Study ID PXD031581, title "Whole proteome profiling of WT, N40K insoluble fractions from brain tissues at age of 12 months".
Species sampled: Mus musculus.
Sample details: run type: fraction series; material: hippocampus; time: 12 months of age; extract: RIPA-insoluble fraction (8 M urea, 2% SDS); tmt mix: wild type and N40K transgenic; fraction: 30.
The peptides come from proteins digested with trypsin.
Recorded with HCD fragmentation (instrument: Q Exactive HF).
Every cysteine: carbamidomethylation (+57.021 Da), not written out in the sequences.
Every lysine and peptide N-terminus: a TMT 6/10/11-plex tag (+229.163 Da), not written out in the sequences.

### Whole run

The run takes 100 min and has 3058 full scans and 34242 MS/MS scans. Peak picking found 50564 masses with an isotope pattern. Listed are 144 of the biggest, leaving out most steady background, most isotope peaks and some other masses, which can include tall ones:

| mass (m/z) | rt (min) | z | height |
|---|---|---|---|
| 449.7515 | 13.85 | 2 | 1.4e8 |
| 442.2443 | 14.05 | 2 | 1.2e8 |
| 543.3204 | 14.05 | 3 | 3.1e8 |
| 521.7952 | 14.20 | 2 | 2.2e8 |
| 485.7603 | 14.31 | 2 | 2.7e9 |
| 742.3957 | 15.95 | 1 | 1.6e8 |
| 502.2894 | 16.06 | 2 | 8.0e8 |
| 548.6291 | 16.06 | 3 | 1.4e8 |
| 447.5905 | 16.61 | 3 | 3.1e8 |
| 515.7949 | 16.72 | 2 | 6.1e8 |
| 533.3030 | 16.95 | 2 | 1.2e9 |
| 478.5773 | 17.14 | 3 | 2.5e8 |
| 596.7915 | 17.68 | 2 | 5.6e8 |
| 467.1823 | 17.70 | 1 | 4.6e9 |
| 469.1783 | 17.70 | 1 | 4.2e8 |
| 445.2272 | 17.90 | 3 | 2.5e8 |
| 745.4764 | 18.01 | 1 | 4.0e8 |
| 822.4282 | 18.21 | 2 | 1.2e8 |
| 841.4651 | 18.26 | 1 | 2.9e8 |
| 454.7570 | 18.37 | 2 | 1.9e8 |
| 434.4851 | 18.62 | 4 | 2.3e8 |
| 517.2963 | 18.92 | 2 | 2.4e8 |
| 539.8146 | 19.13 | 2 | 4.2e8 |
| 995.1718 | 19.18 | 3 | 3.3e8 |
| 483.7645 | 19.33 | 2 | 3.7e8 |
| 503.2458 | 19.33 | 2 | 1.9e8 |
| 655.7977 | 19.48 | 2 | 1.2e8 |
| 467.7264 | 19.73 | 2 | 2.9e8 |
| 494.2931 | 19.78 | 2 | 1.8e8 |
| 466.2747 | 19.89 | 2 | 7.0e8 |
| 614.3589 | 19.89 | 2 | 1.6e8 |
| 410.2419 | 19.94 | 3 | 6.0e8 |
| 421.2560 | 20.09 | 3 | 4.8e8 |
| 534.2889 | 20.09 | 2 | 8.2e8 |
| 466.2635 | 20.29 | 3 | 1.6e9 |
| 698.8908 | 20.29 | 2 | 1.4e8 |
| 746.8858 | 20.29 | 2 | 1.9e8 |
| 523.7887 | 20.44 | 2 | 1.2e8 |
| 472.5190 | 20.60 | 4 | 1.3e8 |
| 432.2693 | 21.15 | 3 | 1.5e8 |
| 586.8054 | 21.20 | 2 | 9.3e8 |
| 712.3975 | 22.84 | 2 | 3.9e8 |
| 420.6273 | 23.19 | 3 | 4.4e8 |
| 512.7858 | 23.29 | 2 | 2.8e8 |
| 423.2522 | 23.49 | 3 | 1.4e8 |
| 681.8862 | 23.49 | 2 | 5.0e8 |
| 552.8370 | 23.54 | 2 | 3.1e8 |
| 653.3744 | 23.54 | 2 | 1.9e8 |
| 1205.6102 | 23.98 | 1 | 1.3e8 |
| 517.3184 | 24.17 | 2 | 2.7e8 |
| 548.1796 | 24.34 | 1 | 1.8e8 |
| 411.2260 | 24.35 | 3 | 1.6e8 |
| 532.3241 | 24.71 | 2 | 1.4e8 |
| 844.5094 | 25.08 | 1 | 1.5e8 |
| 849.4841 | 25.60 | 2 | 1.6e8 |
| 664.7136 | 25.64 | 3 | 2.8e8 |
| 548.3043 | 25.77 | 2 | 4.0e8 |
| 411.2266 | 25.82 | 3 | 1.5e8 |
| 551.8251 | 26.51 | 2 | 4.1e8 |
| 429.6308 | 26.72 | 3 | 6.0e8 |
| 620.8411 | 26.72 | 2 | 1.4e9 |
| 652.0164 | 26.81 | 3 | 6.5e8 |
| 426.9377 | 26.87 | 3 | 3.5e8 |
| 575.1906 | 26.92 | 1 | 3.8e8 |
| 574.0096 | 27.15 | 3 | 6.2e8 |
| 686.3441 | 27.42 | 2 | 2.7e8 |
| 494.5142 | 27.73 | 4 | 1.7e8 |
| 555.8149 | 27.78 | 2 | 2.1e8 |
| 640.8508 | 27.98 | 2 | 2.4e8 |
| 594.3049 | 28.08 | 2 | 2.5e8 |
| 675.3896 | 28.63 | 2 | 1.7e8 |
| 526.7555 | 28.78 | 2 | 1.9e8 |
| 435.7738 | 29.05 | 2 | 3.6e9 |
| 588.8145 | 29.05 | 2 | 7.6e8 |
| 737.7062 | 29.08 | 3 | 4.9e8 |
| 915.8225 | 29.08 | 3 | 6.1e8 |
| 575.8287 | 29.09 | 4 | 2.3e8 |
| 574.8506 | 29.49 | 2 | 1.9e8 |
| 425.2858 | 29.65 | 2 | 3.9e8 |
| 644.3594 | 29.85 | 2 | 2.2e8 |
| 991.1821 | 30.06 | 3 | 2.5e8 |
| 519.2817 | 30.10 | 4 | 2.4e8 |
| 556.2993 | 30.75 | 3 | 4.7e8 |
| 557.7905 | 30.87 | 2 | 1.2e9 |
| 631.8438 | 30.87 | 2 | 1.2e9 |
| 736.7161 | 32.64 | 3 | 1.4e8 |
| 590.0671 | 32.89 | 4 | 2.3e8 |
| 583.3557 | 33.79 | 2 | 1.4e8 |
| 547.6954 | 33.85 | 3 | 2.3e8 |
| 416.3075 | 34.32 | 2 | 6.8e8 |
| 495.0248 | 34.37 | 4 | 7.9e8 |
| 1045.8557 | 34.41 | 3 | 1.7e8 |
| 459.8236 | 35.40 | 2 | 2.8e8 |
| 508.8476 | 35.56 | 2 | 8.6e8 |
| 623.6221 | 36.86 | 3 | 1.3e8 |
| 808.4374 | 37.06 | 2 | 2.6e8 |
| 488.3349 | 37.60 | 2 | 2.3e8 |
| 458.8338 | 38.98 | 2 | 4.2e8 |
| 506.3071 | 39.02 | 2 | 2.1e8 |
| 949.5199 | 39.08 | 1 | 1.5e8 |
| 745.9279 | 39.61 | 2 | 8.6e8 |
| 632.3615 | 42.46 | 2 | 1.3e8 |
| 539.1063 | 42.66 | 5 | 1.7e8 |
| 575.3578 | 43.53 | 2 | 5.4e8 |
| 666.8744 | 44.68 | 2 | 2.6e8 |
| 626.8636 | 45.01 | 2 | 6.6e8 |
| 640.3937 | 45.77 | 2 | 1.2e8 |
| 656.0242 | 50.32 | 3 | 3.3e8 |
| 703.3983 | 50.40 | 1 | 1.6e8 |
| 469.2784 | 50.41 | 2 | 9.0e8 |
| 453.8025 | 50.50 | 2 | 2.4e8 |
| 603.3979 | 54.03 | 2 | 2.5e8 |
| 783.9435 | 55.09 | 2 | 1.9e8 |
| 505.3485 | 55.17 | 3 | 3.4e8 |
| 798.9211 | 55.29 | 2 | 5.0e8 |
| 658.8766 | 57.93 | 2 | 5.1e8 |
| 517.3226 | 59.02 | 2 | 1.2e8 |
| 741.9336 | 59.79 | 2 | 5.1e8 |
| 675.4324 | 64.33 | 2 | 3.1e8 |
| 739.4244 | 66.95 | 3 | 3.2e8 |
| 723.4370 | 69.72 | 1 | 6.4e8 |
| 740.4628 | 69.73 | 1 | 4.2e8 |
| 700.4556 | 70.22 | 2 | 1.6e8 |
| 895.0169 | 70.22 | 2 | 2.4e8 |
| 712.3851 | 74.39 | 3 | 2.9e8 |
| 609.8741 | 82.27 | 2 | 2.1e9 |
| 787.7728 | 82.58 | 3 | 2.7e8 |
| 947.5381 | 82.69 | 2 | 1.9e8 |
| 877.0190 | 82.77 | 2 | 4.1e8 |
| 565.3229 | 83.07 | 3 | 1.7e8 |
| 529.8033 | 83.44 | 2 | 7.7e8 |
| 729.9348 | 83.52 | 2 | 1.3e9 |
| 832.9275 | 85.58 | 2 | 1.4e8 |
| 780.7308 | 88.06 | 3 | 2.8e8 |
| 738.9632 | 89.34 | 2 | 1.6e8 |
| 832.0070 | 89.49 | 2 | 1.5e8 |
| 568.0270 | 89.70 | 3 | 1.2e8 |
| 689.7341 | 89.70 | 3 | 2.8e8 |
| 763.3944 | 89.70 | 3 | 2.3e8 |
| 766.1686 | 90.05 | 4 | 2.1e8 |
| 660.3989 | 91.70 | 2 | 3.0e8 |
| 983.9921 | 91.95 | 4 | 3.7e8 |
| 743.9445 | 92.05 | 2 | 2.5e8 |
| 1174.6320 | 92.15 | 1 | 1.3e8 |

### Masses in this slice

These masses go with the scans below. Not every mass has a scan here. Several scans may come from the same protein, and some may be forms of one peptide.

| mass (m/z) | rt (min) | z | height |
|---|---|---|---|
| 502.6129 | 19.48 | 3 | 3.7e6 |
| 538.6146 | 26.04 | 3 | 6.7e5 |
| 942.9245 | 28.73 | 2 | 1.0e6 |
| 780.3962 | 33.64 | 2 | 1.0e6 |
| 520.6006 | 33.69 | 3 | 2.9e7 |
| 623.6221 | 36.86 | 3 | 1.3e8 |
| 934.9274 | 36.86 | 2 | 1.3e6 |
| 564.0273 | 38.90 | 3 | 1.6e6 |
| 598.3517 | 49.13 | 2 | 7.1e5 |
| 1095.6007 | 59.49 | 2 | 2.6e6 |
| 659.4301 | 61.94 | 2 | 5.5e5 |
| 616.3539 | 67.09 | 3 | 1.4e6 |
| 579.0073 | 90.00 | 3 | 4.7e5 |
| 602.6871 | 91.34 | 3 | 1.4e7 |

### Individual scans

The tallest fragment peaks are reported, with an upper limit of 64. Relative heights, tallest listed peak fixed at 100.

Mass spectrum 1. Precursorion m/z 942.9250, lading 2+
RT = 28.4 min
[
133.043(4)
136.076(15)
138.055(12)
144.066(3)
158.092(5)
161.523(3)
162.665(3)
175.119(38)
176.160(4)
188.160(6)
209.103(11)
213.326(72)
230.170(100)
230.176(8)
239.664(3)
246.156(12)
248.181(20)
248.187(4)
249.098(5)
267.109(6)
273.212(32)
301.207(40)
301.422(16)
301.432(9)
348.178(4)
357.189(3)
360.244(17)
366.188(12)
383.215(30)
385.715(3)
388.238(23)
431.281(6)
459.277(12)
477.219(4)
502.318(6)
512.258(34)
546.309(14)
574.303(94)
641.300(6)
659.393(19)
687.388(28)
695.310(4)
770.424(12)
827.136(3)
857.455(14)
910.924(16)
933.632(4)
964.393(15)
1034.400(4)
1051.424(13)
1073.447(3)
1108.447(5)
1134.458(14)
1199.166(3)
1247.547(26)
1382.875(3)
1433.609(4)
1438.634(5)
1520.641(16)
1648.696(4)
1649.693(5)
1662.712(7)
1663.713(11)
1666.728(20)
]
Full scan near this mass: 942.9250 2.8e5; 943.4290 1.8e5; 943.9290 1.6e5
Assignments:
- 175.119: y(1)
- 246.156: y(2)
- 383.215: y(3)
- 512.258: y(4)
- 641.300: y(5)
- 964.393: y(7)
- 1051.424: y(8)
- 301.207: b(1)
- 388.238: b(2)
- 459.277: b(3)
- 574.303: b(4)
- 687.388: b(5)
- 158.092: y(1)-NH3
- 366.188: y(3)-NH3
- 1034.400: y(8)-NH3
- 1134.458: y(9)-CH4SO
- 1247.547: y(10)-CH4SO
- 1433.609: y(12)-CH4SO
- 1520.641: y(13)-CH4SO
- 770.424: b(6)-CH4SO
- 857.455: b(7)-CH4SO
- 1438.634: b(11)-CH4SO
- 273.212: a(1)
- 360.244: a(2)
- 431.281: a(3)
- 546.309: a(4)
- 659.393: a(5)
- 910.924: p-CH4SO++
- 209.103: int(HA)
- 249.098: int(EH-H2O)
- 267.109: int(EH)
- 133.043: imm. C(cam)
- 136.076: imm. Y
- 230.170: intact tag
Best hit: ASADLM[Oxidation]SYCEEHAR (secure, 99%)
From: Guanine nucleotide-binding protein G(I)/G(S)/G(O) subunit gamma-12 (Gng12, Q9DAS9)

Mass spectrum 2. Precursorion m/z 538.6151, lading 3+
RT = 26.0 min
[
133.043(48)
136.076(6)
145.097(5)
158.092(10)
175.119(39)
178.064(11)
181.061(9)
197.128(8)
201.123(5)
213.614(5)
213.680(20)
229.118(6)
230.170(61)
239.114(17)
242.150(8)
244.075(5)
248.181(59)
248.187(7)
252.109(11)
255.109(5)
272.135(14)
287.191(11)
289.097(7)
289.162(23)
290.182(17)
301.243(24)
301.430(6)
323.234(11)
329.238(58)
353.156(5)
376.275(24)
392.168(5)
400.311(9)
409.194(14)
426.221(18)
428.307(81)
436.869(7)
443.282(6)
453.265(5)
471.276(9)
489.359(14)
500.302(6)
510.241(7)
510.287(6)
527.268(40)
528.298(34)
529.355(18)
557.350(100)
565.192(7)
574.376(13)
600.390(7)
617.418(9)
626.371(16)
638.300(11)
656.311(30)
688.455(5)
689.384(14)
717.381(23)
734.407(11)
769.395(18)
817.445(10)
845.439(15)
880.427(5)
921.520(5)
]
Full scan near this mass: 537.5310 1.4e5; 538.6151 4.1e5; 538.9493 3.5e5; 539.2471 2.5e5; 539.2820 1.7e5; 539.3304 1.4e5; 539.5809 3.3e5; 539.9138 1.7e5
Assignments:
- 175.119: y(1)
- 289.162: y(2)
- 426.221: y(3)
- 213.614: y(3)++
- 527.268: y(4)
- 656.311: y(5)
- 769.395: y(6)
- 329.238: b(1)
- 428.307: b(2)
- 557.350: b(3)
- 717.381: b(4)
- 845.439: b(5)
- 158.092: y(1)-NH3
- 272.135: y(2)-NH3
- 409.194: y(3)-NH3
- 510.241: y(4)-NH3
- 638.300: y(5)-H2O
- 880.427: y(7)-NH3
- 301.243: a(1)
- 400.311: a(2)
- 529.355: a(3)
- 689.384: a(4)
- 817.445: a(5)
- 201.123: int(VE-CO)
- 229.118: int(VE)
- 239.114: int(TH)
- 242.150: int(QL)
- 252.109: int(HN)
- 289.097: int(CQ)
- 353.156: int(THN)
- 133.043: imm. C(cam)
- 230.170: intact tag
Best hit: VVECQLETHNR (secure, 99%)
From: Serine/threonine-protein kinase WNK1 (Wnk1, P83741)

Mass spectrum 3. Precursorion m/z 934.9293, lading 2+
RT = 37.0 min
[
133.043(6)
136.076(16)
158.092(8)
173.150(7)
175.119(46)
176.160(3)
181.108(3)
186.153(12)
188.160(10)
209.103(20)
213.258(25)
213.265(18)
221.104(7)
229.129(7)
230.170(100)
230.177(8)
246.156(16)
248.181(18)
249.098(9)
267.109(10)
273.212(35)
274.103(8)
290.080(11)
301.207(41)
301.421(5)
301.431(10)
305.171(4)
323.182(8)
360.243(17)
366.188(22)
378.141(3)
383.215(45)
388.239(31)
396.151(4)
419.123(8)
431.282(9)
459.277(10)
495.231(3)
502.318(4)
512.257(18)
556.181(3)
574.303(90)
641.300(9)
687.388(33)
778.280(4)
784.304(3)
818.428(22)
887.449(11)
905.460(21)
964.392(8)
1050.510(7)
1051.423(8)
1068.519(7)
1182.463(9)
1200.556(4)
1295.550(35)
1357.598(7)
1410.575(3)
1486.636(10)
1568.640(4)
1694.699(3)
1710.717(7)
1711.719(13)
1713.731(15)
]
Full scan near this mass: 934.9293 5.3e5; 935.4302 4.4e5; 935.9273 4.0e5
Relative to scan 1, this peptide measures about 15.99 Da lighter. The peaks in common include scan 1's b(5), y(1), y(2), y(3), y(4), y(5), y(7) and y(8).
Assignments:
- 175.119: y(1)
- 246.156: y(2)
- 383.215: y(3)
- 512.257: y(4)
- 641.300: y(5)
- 964.392: y(7)
- 1051.423: y(8)
- 1182.463: y(9)
- 1295.550: y(10)
- 1410.575: y(11)
- 1568.640: y(13)
- 301.207: b(1)
- 388.239: b(2)
- 459.277: b(3)
- 574.303: b(4)
- 687.388: b(5)
- 818.428: b(6)
- 905.460: b(7)
- 1068.519: b(8)
- 1357.598: b(10)
- 1486.636: b(11)
- 158.092: y(1)-NH3
- 229.129: y(2)-NH3
- 366.188: y(3)-NH3
- 495.231: y(4)-NH3
- 784.304: y(6)-NH3
- 887.449: b(7)-H2O
- 1050.510: b(8)-H2O
- 273.212: a(1)
- 360.243: a(2)
- 431.282: a(3)
- 181.108: int(HA-CO)
- 209.103: int(HA)
- 249.098: int(EH-H2O)
- 267.109: int(EH)
- 274.103: int(SAD)
- 290.080: int(CE)
- 378.141: int(EEH-H2O)
- 396.151: int(EEH)
- 419.123: int(CEE)
- 556.181: int(CEEH)
- 133.043: imm. C(cam)
- 136.076: imm. Y
- 230.170: intact tag
Best hit: ASADLMSYCEEHAR (secure, 99%)
From: Guanine nucleotide-binding protein G(I)/G(S)/G(O) subunit gamma-12 (Gng12, Q9DAS9)

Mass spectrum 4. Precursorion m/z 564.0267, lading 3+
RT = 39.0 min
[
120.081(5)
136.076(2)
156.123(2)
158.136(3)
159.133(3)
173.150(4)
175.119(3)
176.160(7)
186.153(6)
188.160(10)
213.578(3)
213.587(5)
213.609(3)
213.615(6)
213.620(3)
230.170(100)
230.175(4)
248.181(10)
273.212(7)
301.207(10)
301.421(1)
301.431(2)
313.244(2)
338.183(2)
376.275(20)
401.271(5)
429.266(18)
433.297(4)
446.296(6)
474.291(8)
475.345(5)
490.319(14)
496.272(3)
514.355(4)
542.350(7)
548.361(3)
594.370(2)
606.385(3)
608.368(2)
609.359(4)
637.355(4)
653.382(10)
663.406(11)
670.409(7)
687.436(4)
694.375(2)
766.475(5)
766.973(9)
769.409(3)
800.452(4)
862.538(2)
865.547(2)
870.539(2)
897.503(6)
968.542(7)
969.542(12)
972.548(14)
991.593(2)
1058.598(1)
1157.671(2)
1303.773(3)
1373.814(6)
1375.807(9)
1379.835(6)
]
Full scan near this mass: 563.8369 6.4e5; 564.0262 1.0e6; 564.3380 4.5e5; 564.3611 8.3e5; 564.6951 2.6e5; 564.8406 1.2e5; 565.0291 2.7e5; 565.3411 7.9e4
Assignments:
- 376.275: y(1)
- 475.345: y(2)
- 606.385: y(3)
- 663.406: y(4)
- 301.207: b(1)
- 429.266: b(2)
- 542.350: b(3)
- 670.409: b(4)
- 608.368: b(7)++
- 653.382: b(4)-NH3
- 273.212: a(1)
- 401.271: a(2)
- 514.355: a(3)
- 230.170: intact tag
Best hit: AQLQKGMVK (secure, 99%)
From: Clathrin heavy chain 1 (Cltc, Q68FD5)

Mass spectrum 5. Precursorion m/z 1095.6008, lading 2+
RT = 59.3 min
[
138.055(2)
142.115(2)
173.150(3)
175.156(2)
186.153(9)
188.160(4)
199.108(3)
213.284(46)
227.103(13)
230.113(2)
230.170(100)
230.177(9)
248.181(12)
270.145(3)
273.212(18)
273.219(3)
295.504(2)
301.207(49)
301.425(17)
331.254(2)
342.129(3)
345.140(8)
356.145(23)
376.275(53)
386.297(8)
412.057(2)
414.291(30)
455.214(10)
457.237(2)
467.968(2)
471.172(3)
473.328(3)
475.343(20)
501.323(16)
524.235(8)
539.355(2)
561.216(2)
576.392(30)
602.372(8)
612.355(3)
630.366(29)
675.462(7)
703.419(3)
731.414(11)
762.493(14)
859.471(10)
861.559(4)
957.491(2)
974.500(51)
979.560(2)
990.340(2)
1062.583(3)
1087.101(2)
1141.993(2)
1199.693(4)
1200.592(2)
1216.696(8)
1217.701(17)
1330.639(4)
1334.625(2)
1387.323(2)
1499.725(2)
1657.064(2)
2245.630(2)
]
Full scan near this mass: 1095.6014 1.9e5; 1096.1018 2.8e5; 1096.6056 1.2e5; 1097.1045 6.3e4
Assignments:
- 376.275: y(1)
- 475.343: y(2)
- 576.392: y(3)
- 675.462: y(4)
- 762.493: y(5)
- 861.559: y(6)
- 1216.696: y(9)
- 301.207: b(1)
- 414.291: b(2)
- 501.323: b(3)
- 630.366: b(4)
- 731.414: b(5)
- 859.471: b(6)
- 974.500: b(7)
- 1200.592: b(9)
- 612.355: b(4)-H2O
- 273.212: a(1)
- 386.297: a(2)
- 473.328: a(3)
- 602.372: a(4)
- 703.419: a(5)
- 199.108: int(PE-CO)
- 227.103: int(PE)
- 230.113: int(TQ)
- 342.129: int(DPE)
- 345.140: int(TQD)
- 356.145: int(PEE)
- 455.214: int(PEEV)
- 471.172: int(DPEE)
- 230.170: intact tag
Best hit: ALSETQDPEEVSVTVK (secure, 99%)
From: Clathrin heavy chain 1 (Cltc, Q68FD5)

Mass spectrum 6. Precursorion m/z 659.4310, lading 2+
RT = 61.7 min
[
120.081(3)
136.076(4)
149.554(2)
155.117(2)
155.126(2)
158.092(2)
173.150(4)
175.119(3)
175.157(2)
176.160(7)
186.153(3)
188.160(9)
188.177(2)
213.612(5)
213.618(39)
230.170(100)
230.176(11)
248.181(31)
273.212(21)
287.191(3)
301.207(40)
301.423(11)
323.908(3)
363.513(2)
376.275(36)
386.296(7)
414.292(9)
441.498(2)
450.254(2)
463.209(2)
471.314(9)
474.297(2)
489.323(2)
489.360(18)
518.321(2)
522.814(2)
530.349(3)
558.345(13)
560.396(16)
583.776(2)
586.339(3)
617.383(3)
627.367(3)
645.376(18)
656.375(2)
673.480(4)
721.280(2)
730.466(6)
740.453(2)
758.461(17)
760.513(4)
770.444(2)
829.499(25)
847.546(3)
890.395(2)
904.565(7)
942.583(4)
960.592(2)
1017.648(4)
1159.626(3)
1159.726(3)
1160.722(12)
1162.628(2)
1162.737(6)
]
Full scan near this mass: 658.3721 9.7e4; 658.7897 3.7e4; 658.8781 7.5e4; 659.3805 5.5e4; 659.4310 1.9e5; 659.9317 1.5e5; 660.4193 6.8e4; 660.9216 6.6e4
Assignments:
- 376.275: y(1)
- 489.360: y(2)
- 560.396: y(3)
- 673.480: y(4)
- 760.513: y(5)
- 847.546: y(6)
- 904.565: y(7)
- 1017.648: y(8)
- 301.207: b(1)
- 414.292: b(2)
- 471.314: b(3)
- 558.345: b(4)
- 645.376: b(5)
- 758.461: b(6)
- 829.499: b(7)
- 942.583: b(8)
- 627.367: b(5)-H2O
- 740.453: b(6)-H2O
- 273.212: a(1)
- 386.296: a(2)
- 530.349: a(4)
- 617.383: a(5)
- 730.466: a(6)
- 230.170: intact tag
Best hit: ALGSSLALK (secure, 99%)
From: Synaptic vesicle glycoprotein 2A (Sv2a, Q9JIS5)

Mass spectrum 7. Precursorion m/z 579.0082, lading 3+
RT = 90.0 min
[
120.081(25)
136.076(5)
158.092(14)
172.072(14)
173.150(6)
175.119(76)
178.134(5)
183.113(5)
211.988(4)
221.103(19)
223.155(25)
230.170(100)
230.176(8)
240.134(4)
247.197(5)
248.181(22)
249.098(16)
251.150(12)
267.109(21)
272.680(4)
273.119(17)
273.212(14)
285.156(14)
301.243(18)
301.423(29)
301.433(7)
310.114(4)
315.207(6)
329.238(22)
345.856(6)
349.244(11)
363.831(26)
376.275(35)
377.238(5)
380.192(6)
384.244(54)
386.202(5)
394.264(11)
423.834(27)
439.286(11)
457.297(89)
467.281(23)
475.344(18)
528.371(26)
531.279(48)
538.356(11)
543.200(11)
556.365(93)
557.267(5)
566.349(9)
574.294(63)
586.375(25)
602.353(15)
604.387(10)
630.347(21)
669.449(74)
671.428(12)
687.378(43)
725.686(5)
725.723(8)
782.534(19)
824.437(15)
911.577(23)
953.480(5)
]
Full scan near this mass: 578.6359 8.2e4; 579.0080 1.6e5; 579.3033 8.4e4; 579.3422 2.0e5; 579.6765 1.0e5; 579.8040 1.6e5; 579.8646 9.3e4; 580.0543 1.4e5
Assignments:
- 175.119: y(1)
- 574.294: y(5)
- 687.378: y(6)
- 824.437: y(7)
- 953.480: y(8)
- 329.238: b(1)
- 457.297: b(2)
- 556.365: b(3)
- 669.449: b(4)
- 782.534: b(5)
- 911.577: b(6)
- 158.092: y(1)-NH3
- 273.119: y(2)-NH3
- 386.202: y(3)-NH3
- 557.267: y(5)-NH3
- 439.286: b(2)-H2O
- 538.356: b(3)-H2O
- 301.243: a(1)
- 528.371: a(3)
- 172.072: int(GN)
- 223.155: int(HI-CO)
- 249.098: int(EH-H2O)
- 251.150: int(HI)
- 267.109: int(EH)
- 285.156: int(IGN)
- 380.192: int(IEH)
- 230.170: intact tag
Best hit: VQVLIEHIGNLDR (secure, 99%)
From: Clathrin heavy chain 1 (Cltc, Q68FD5)

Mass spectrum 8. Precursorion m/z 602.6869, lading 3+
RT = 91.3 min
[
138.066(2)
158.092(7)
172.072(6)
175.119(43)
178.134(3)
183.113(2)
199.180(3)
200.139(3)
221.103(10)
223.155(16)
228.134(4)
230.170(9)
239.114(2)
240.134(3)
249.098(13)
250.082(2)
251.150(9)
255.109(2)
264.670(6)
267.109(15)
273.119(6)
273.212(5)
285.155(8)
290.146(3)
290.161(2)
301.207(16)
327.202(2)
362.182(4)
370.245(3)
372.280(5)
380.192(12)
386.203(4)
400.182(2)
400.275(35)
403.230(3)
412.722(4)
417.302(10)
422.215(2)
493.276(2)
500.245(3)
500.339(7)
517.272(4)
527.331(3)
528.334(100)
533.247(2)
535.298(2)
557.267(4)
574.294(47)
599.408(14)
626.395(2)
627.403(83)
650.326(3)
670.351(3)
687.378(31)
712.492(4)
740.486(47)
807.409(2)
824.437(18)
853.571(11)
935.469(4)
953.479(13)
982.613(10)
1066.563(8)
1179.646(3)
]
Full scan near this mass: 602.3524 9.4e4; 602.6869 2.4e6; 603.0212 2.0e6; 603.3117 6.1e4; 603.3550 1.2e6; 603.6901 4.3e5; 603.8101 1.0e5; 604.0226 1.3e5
Compared with scan 7, the neutral mass is about 71.04 Da heavier. Recurring here: scan 7's y(1), y(5), y(6), y(7) and y(8). Moved by the same mass: that scan's b(1) to 400.275 (b(2) here), b(2) to 528.334 (b(3) here), b(3) to 627.403 (b(4) here), b(4) to 740.486 (b(5) here), b(5) to 853.571 (b(6) here).
Assignments:
- 175.119: y(1)
- 290.146: y(2)
- 403.230: y(3)
- 517.272: y(4)
- 574.294: y(5)
- 687.378: y(6)
- 824.437: y(7)
- 412.722: y(7)++
- 953.479: y(8)
- 1066.563: y(9)
- 1179.646: y(10)
- 301.207: b(1)
- 400.275: b(2)
- 528.334: b(3)
- 627.403: b(4)
- 740.486: b(5)
- 853.571: b(6)
- 982.613: b(7)
- 158.092: y(1)-NH3
- 273.119: y(2)-NH3
- 386.203: y(3)-NH3
- 500.245: y(4)-NH3
- 557.267: y(5)-NH3
- 670.351: y(6)-NH3
- 807.409: y(7)-NH3
- 935.469: y(8)-H2O
- 273.212: a(1)
- 372.280: a(2)
- 500.339: a(3)
- 599.408: a(4)
- 712.492: a(5)
- 172.072: int(GN)
- 200.139: int(VQ-CO)
- 223.155: int(HI-CO)
- 228.134: int(VQ)
- 239.114: int(EH-CO)
- 249.098: int(EH-H2O)
- 251.150: int(HI)
- 267.109: int(EH)
- 285.155: int(IGN)
- 327.202: int(VQV)
- 362.182: int(IEH-H2O)
- 380.192: int(IEH)
- 400.182: int(GNLD)
- 422.215: int(HIGN)
- 493.276: int(LIEH)
- 230.170: intact tag
Best hit: AVQVLIEHIGNLDR (secure, 99%)
From: Clathrin heavy chain 1 (Cltc, Q68FD5)

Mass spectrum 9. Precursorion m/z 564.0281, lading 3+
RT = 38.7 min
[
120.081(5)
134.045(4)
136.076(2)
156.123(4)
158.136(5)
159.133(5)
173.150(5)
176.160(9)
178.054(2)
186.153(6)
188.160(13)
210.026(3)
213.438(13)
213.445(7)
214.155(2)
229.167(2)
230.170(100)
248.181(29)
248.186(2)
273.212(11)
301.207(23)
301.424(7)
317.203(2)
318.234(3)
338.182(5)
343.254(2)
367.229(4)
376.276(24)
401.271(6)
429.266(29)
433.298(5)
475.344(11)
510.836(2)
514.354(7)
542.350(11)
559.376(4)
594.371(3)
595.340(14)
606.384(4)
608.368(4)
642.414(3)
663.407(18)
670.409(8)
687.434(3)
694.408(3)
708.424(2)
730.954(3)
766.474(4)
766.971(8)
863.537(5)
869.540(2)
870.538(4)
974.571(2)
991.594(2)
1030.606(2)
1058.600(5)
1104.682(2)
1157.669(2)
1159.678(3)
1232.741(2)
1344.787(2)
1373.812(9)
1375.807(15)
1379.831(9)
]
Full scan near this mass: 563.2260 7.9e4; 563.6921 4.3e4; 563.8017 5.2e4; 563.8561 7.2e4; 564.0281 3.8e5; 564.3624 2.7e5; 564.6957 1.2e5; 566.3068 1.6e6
Same precursor as scan 4 and at about the same time. Shared peaks include that scan's b(2), b(3), b(4), b(7)++, y(1), y(2), y(3) and y(4).
Assignments:
- 376.276: y(1)
- 475.344: y(2)
- 606.384: y(3)
- 663.407: y(4)
- 510.836: y(5)++
- 301.207: b(1)
- 429.266: b(2)
- 542.350: b(3)
- 670.409: b(4)
- 608.368: b(7)++
- 273.212: a(1)
- 401.271: a(2)
- 514.354: a(3)
- 642.414: a(4)
- 230.170: intact tag
Best hit: AQLQKGMVK (secure, 99%)
From: Clathrin heavy chain 1 (Cltc, Q68FD5)

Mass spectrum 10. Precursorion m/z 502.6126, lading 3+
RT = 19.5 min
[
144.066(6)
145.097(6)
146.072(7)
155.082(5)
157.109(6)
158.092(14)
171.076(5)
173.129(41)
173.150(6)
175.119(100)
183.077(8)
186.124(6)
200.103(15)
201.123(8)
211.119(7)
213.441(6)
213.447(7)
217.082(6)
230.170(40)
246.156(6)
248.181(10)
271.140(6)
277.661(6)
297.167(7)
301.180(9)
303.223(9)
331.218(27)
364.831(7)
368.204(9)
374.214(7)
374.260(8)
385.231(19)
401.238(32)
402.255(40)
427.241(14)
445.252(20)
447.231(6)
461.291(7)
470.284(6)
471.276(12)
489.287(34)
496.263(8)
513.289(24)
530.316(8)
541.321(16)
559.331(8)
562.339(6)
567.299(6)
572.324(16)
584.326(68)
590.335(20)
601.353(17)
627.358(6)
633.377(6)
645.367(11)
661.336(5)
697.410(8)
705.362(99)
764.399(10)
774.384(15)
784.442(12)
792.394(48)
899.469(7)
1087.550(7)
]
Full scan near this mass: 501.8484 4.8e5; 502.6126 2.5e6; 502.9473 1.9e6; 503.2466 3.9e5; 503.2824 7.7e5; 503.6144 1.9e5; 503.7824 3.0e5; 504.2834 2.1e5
Assignments:
- 175.119: y(1)
- 530.316: y(4)
- 601.353: y(5)
- 301.180: y(5)++
- 401.238: y(7)++
- 331.218: b(1)
- 402.255: b(2)
- 489.287: b(3)
- 590.335: b(4)
- 705.362: b(5)
- 792.394: b(6)
- 157.109: y(1)-H2O
- 158.092: y(1)-NH3
- 385.231: y(3)-NH3
- 513.289: y(4)-NH3
- 584.326: y(5)-NH3
- 697.410: y(6)-NH3
- 784.442: y(7)-NH3
- 899.469: y(8)-NH3
- 471.276: b(3)-H2O
- 572.324: b(4)-H2O
- 774.384: b(6)-H2O
- 1087.550: b(9)-NH3
- 303.223: a(1)
- 374.260: a(2)
- 461.291: a(3)
- 562.339: a(4)
- 764.399: a(6)
- 173.129: int(SI-CO)
- 200.103: int(AQ)
- 201.123: int(SI)
- 217.082: int(TN[Deamidated])
- 271.140: int(AQA)
- 427.241: int(AQAR)
- 230.170: intact tag
Best hit: TASTN[Deamidated]SIAQARR (secure, 99%)
From: Guanine nucleotide-binding protein G(I)/G(S)/G(O) subunit gamma-12 (Gng12, Q9DAS9)

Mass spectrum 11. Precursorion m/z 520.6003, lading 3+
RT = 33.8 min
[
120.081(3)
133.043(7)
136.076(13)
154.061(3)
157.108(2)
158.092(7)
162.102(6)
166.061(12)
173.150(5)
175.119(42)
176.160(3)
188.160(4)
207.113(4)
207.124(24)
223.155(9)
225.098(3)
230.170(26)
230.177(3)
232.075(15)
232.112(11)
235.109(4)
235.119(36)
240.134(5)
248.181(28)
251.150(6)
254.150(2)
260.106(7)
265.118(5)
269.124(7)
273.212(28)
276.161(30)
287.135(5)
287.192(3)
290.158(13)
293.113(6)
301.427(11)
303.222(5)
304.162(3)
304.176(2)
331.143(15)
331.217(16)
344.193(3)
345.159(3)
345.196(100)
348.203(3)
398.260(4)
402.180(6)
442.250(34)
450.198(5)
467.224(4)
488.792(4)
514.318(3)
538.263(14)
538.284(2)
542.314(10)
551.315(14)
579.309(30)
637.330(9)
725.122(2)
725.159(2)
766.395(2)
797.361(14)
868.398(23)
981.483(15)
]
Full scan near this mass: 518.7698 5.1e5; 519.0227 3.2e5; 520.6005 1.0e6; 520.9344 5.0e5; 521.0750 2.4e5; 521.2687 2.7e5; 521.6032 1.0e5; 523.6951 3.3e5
Assignments:
- 175.119: y(1)
- 304.162: y(2)
- 467.224: y(3)
- 538.263: y(4)
- 637.330: y(5)
- 797.361: y(6)
- 868.398: y(7)
- 981.483: y(8)
- 345.196: b(1)
- 442.250: b(2)
- 579.309: b(3)
- 290.158: b(3)++
- 157.108: y(1)-H2O
- 158.092: y(1)-NH3
- 287.135: y(2)-NH3
- 450.198: y(3)-NH3
- 538.284: b(8)-H2O++
- 551.315: a(3)
- 207.113: int(AY-CO)
- 207.124: int(PH-CO)
- 223.155: int(HL-CO)
- 232.075: int(AC)
- 232.112: int(CV-CO)
- 235.109: int(AY)
- 235.119: int(PH)
- 251.150: int(HL)
- 260.106: int(CV)
- 265.118: int(YE-CO)
- 293.113: int(YE)
- 331.143: int(ACV)
- 345.159: int(LAC)
- 348.203: int(PHL)
- 402.180: int(ACVA)
- 133.043: imm. C(cam)
- 136.076: imm. Y
- 230.170: intact tag
Best hit: DPHLACVAYER (secure, 99%)
From: Clathrin heavy chain 1 (Cltc, Q68FD5)

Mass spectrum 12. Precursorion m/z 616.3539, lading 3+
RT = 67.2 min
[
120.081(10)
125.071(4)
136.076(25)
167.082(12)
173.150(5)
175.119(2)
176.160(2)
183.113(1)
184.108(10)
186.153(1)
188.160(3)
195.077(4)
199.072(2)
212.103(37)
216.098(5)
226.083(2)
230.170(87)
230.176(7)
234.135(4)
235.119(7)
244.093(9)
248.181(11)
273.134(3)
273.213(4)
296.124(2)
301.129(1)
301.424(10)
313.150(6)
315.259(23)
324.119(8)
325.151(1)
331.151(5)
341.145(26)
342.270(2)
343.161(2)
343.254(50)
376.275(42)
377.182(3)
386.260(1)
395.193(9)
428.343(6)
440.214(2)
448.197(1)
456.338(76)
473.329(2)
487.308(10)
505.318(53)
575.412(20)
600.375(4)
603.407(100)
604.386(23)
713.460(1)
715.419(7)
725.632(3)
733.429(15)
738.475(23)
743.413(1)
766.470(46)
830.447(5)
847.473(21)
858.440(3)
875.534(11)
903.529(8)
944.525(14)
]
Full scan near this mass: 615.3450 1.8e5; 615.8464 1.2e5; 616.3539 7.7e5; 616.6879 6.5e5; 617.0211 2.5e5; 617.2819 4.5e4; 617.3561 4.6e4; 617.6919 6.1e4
Assignments:
- 376.275: y(1)
- 505.318: y(2)
- 604.386: y(3)
- 733.429: y(4)
- 847.473: y(5)
- 944.525: y(6)
- 343.254: b(1)
- 456.338: b(2)
- 603.407: b(3)
- 766.470: b(4)
- 903.529: b(5)
- 487.308: y(2)-H2O
- 715.419: y(4)-H2O
- 830.447: y(5)-NH3
- 315.259: a(1)
- 428.343: a(2)
- 575.412: a(3)
- 738.475: a(4)
- 875.534: a(5)
- 184.108: int(PN-CO)
- 212.103: int(PN)
- 216.098: int(NE-CO)
- 226.083: int(NE-H2O)
- 235.119: int(HP)
- 244.093: int(NE)
- 273.134: int(YH-CO)
- 301.129: int(YH)
- 325.151: int(NEV-H2O)
- 341.145: int(PNE)
- 343.161: int(NEV)
- 440.214: int(PNEV)
- 448.197: int(FYH)
- 120.081: imm. F
- 136.076: imm. Y
- 230.170: intact tag
Best hit: ILFYHPNEVEK (secure, 99%)
From: Vacuolar fusion protein CCZ1 homolog (Ccz1, Q8C1Y8)

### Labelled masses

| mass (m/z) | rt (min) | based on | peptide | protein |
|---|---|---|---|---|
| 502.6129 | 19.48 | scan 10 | TASTN[Deamidated]SIAQARR | Gng12 |
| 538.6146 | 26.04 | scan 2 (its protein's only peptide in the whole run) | VVECQLETHNR | Wnk1 (rests on one peptide) |
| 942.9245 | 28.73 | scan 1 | ASADLM[Oxidation]SYCEEHAR | Gng12 |
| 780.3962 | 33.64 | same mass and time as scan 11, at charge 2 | DPHLACVAYER | Cltc |
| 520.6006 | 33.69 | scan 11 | DPHLACVAYER | Cltc |
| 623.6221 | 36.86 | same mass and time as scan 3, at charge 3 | ASADLMSYCEEHAR | Gng12 |
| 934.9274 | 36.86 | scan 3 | ASADLMSYCEEHAR | Gng12 |
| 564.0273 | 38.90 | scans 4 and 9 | AQLQKGMVK | Cltc |
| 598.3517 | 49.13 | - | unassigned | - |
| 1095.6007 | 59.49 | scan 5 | ALSETQDPEEVSVTVK | Cltc |
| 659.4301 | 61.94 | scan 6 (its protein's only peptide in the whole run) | ALGSSLALK | Sv2a (rests on one peptide) |
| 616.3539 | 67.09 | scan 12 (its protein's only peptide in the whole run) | ILFYHPNEVEK | Ccz1 (rests on one peptide) |
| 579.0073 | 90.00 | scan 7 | VQVLIEHIGNLDR | Cltc |
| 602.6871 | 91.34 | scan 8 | AVQVLIEHIGNLDR | Cltc |

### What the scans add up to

- Scans 1, 3 and 10: 2 peptides of Guanine nucleotide-binding protein G(I)/G(S)/G(O) subunit gamma-12 (Gng12, Q9DAS9). These scans cover residues 5-16 and 35-48 of its 72 residues.
- Scans 4, 5, 7, 8, 9 and 11: 5 peptides of Clathrin heavy chain 1 (Cltc, Q68FD5). These scans cover residues 913-923, 978-993, 1081-1094 and 1114-1122 of its 1675 residues.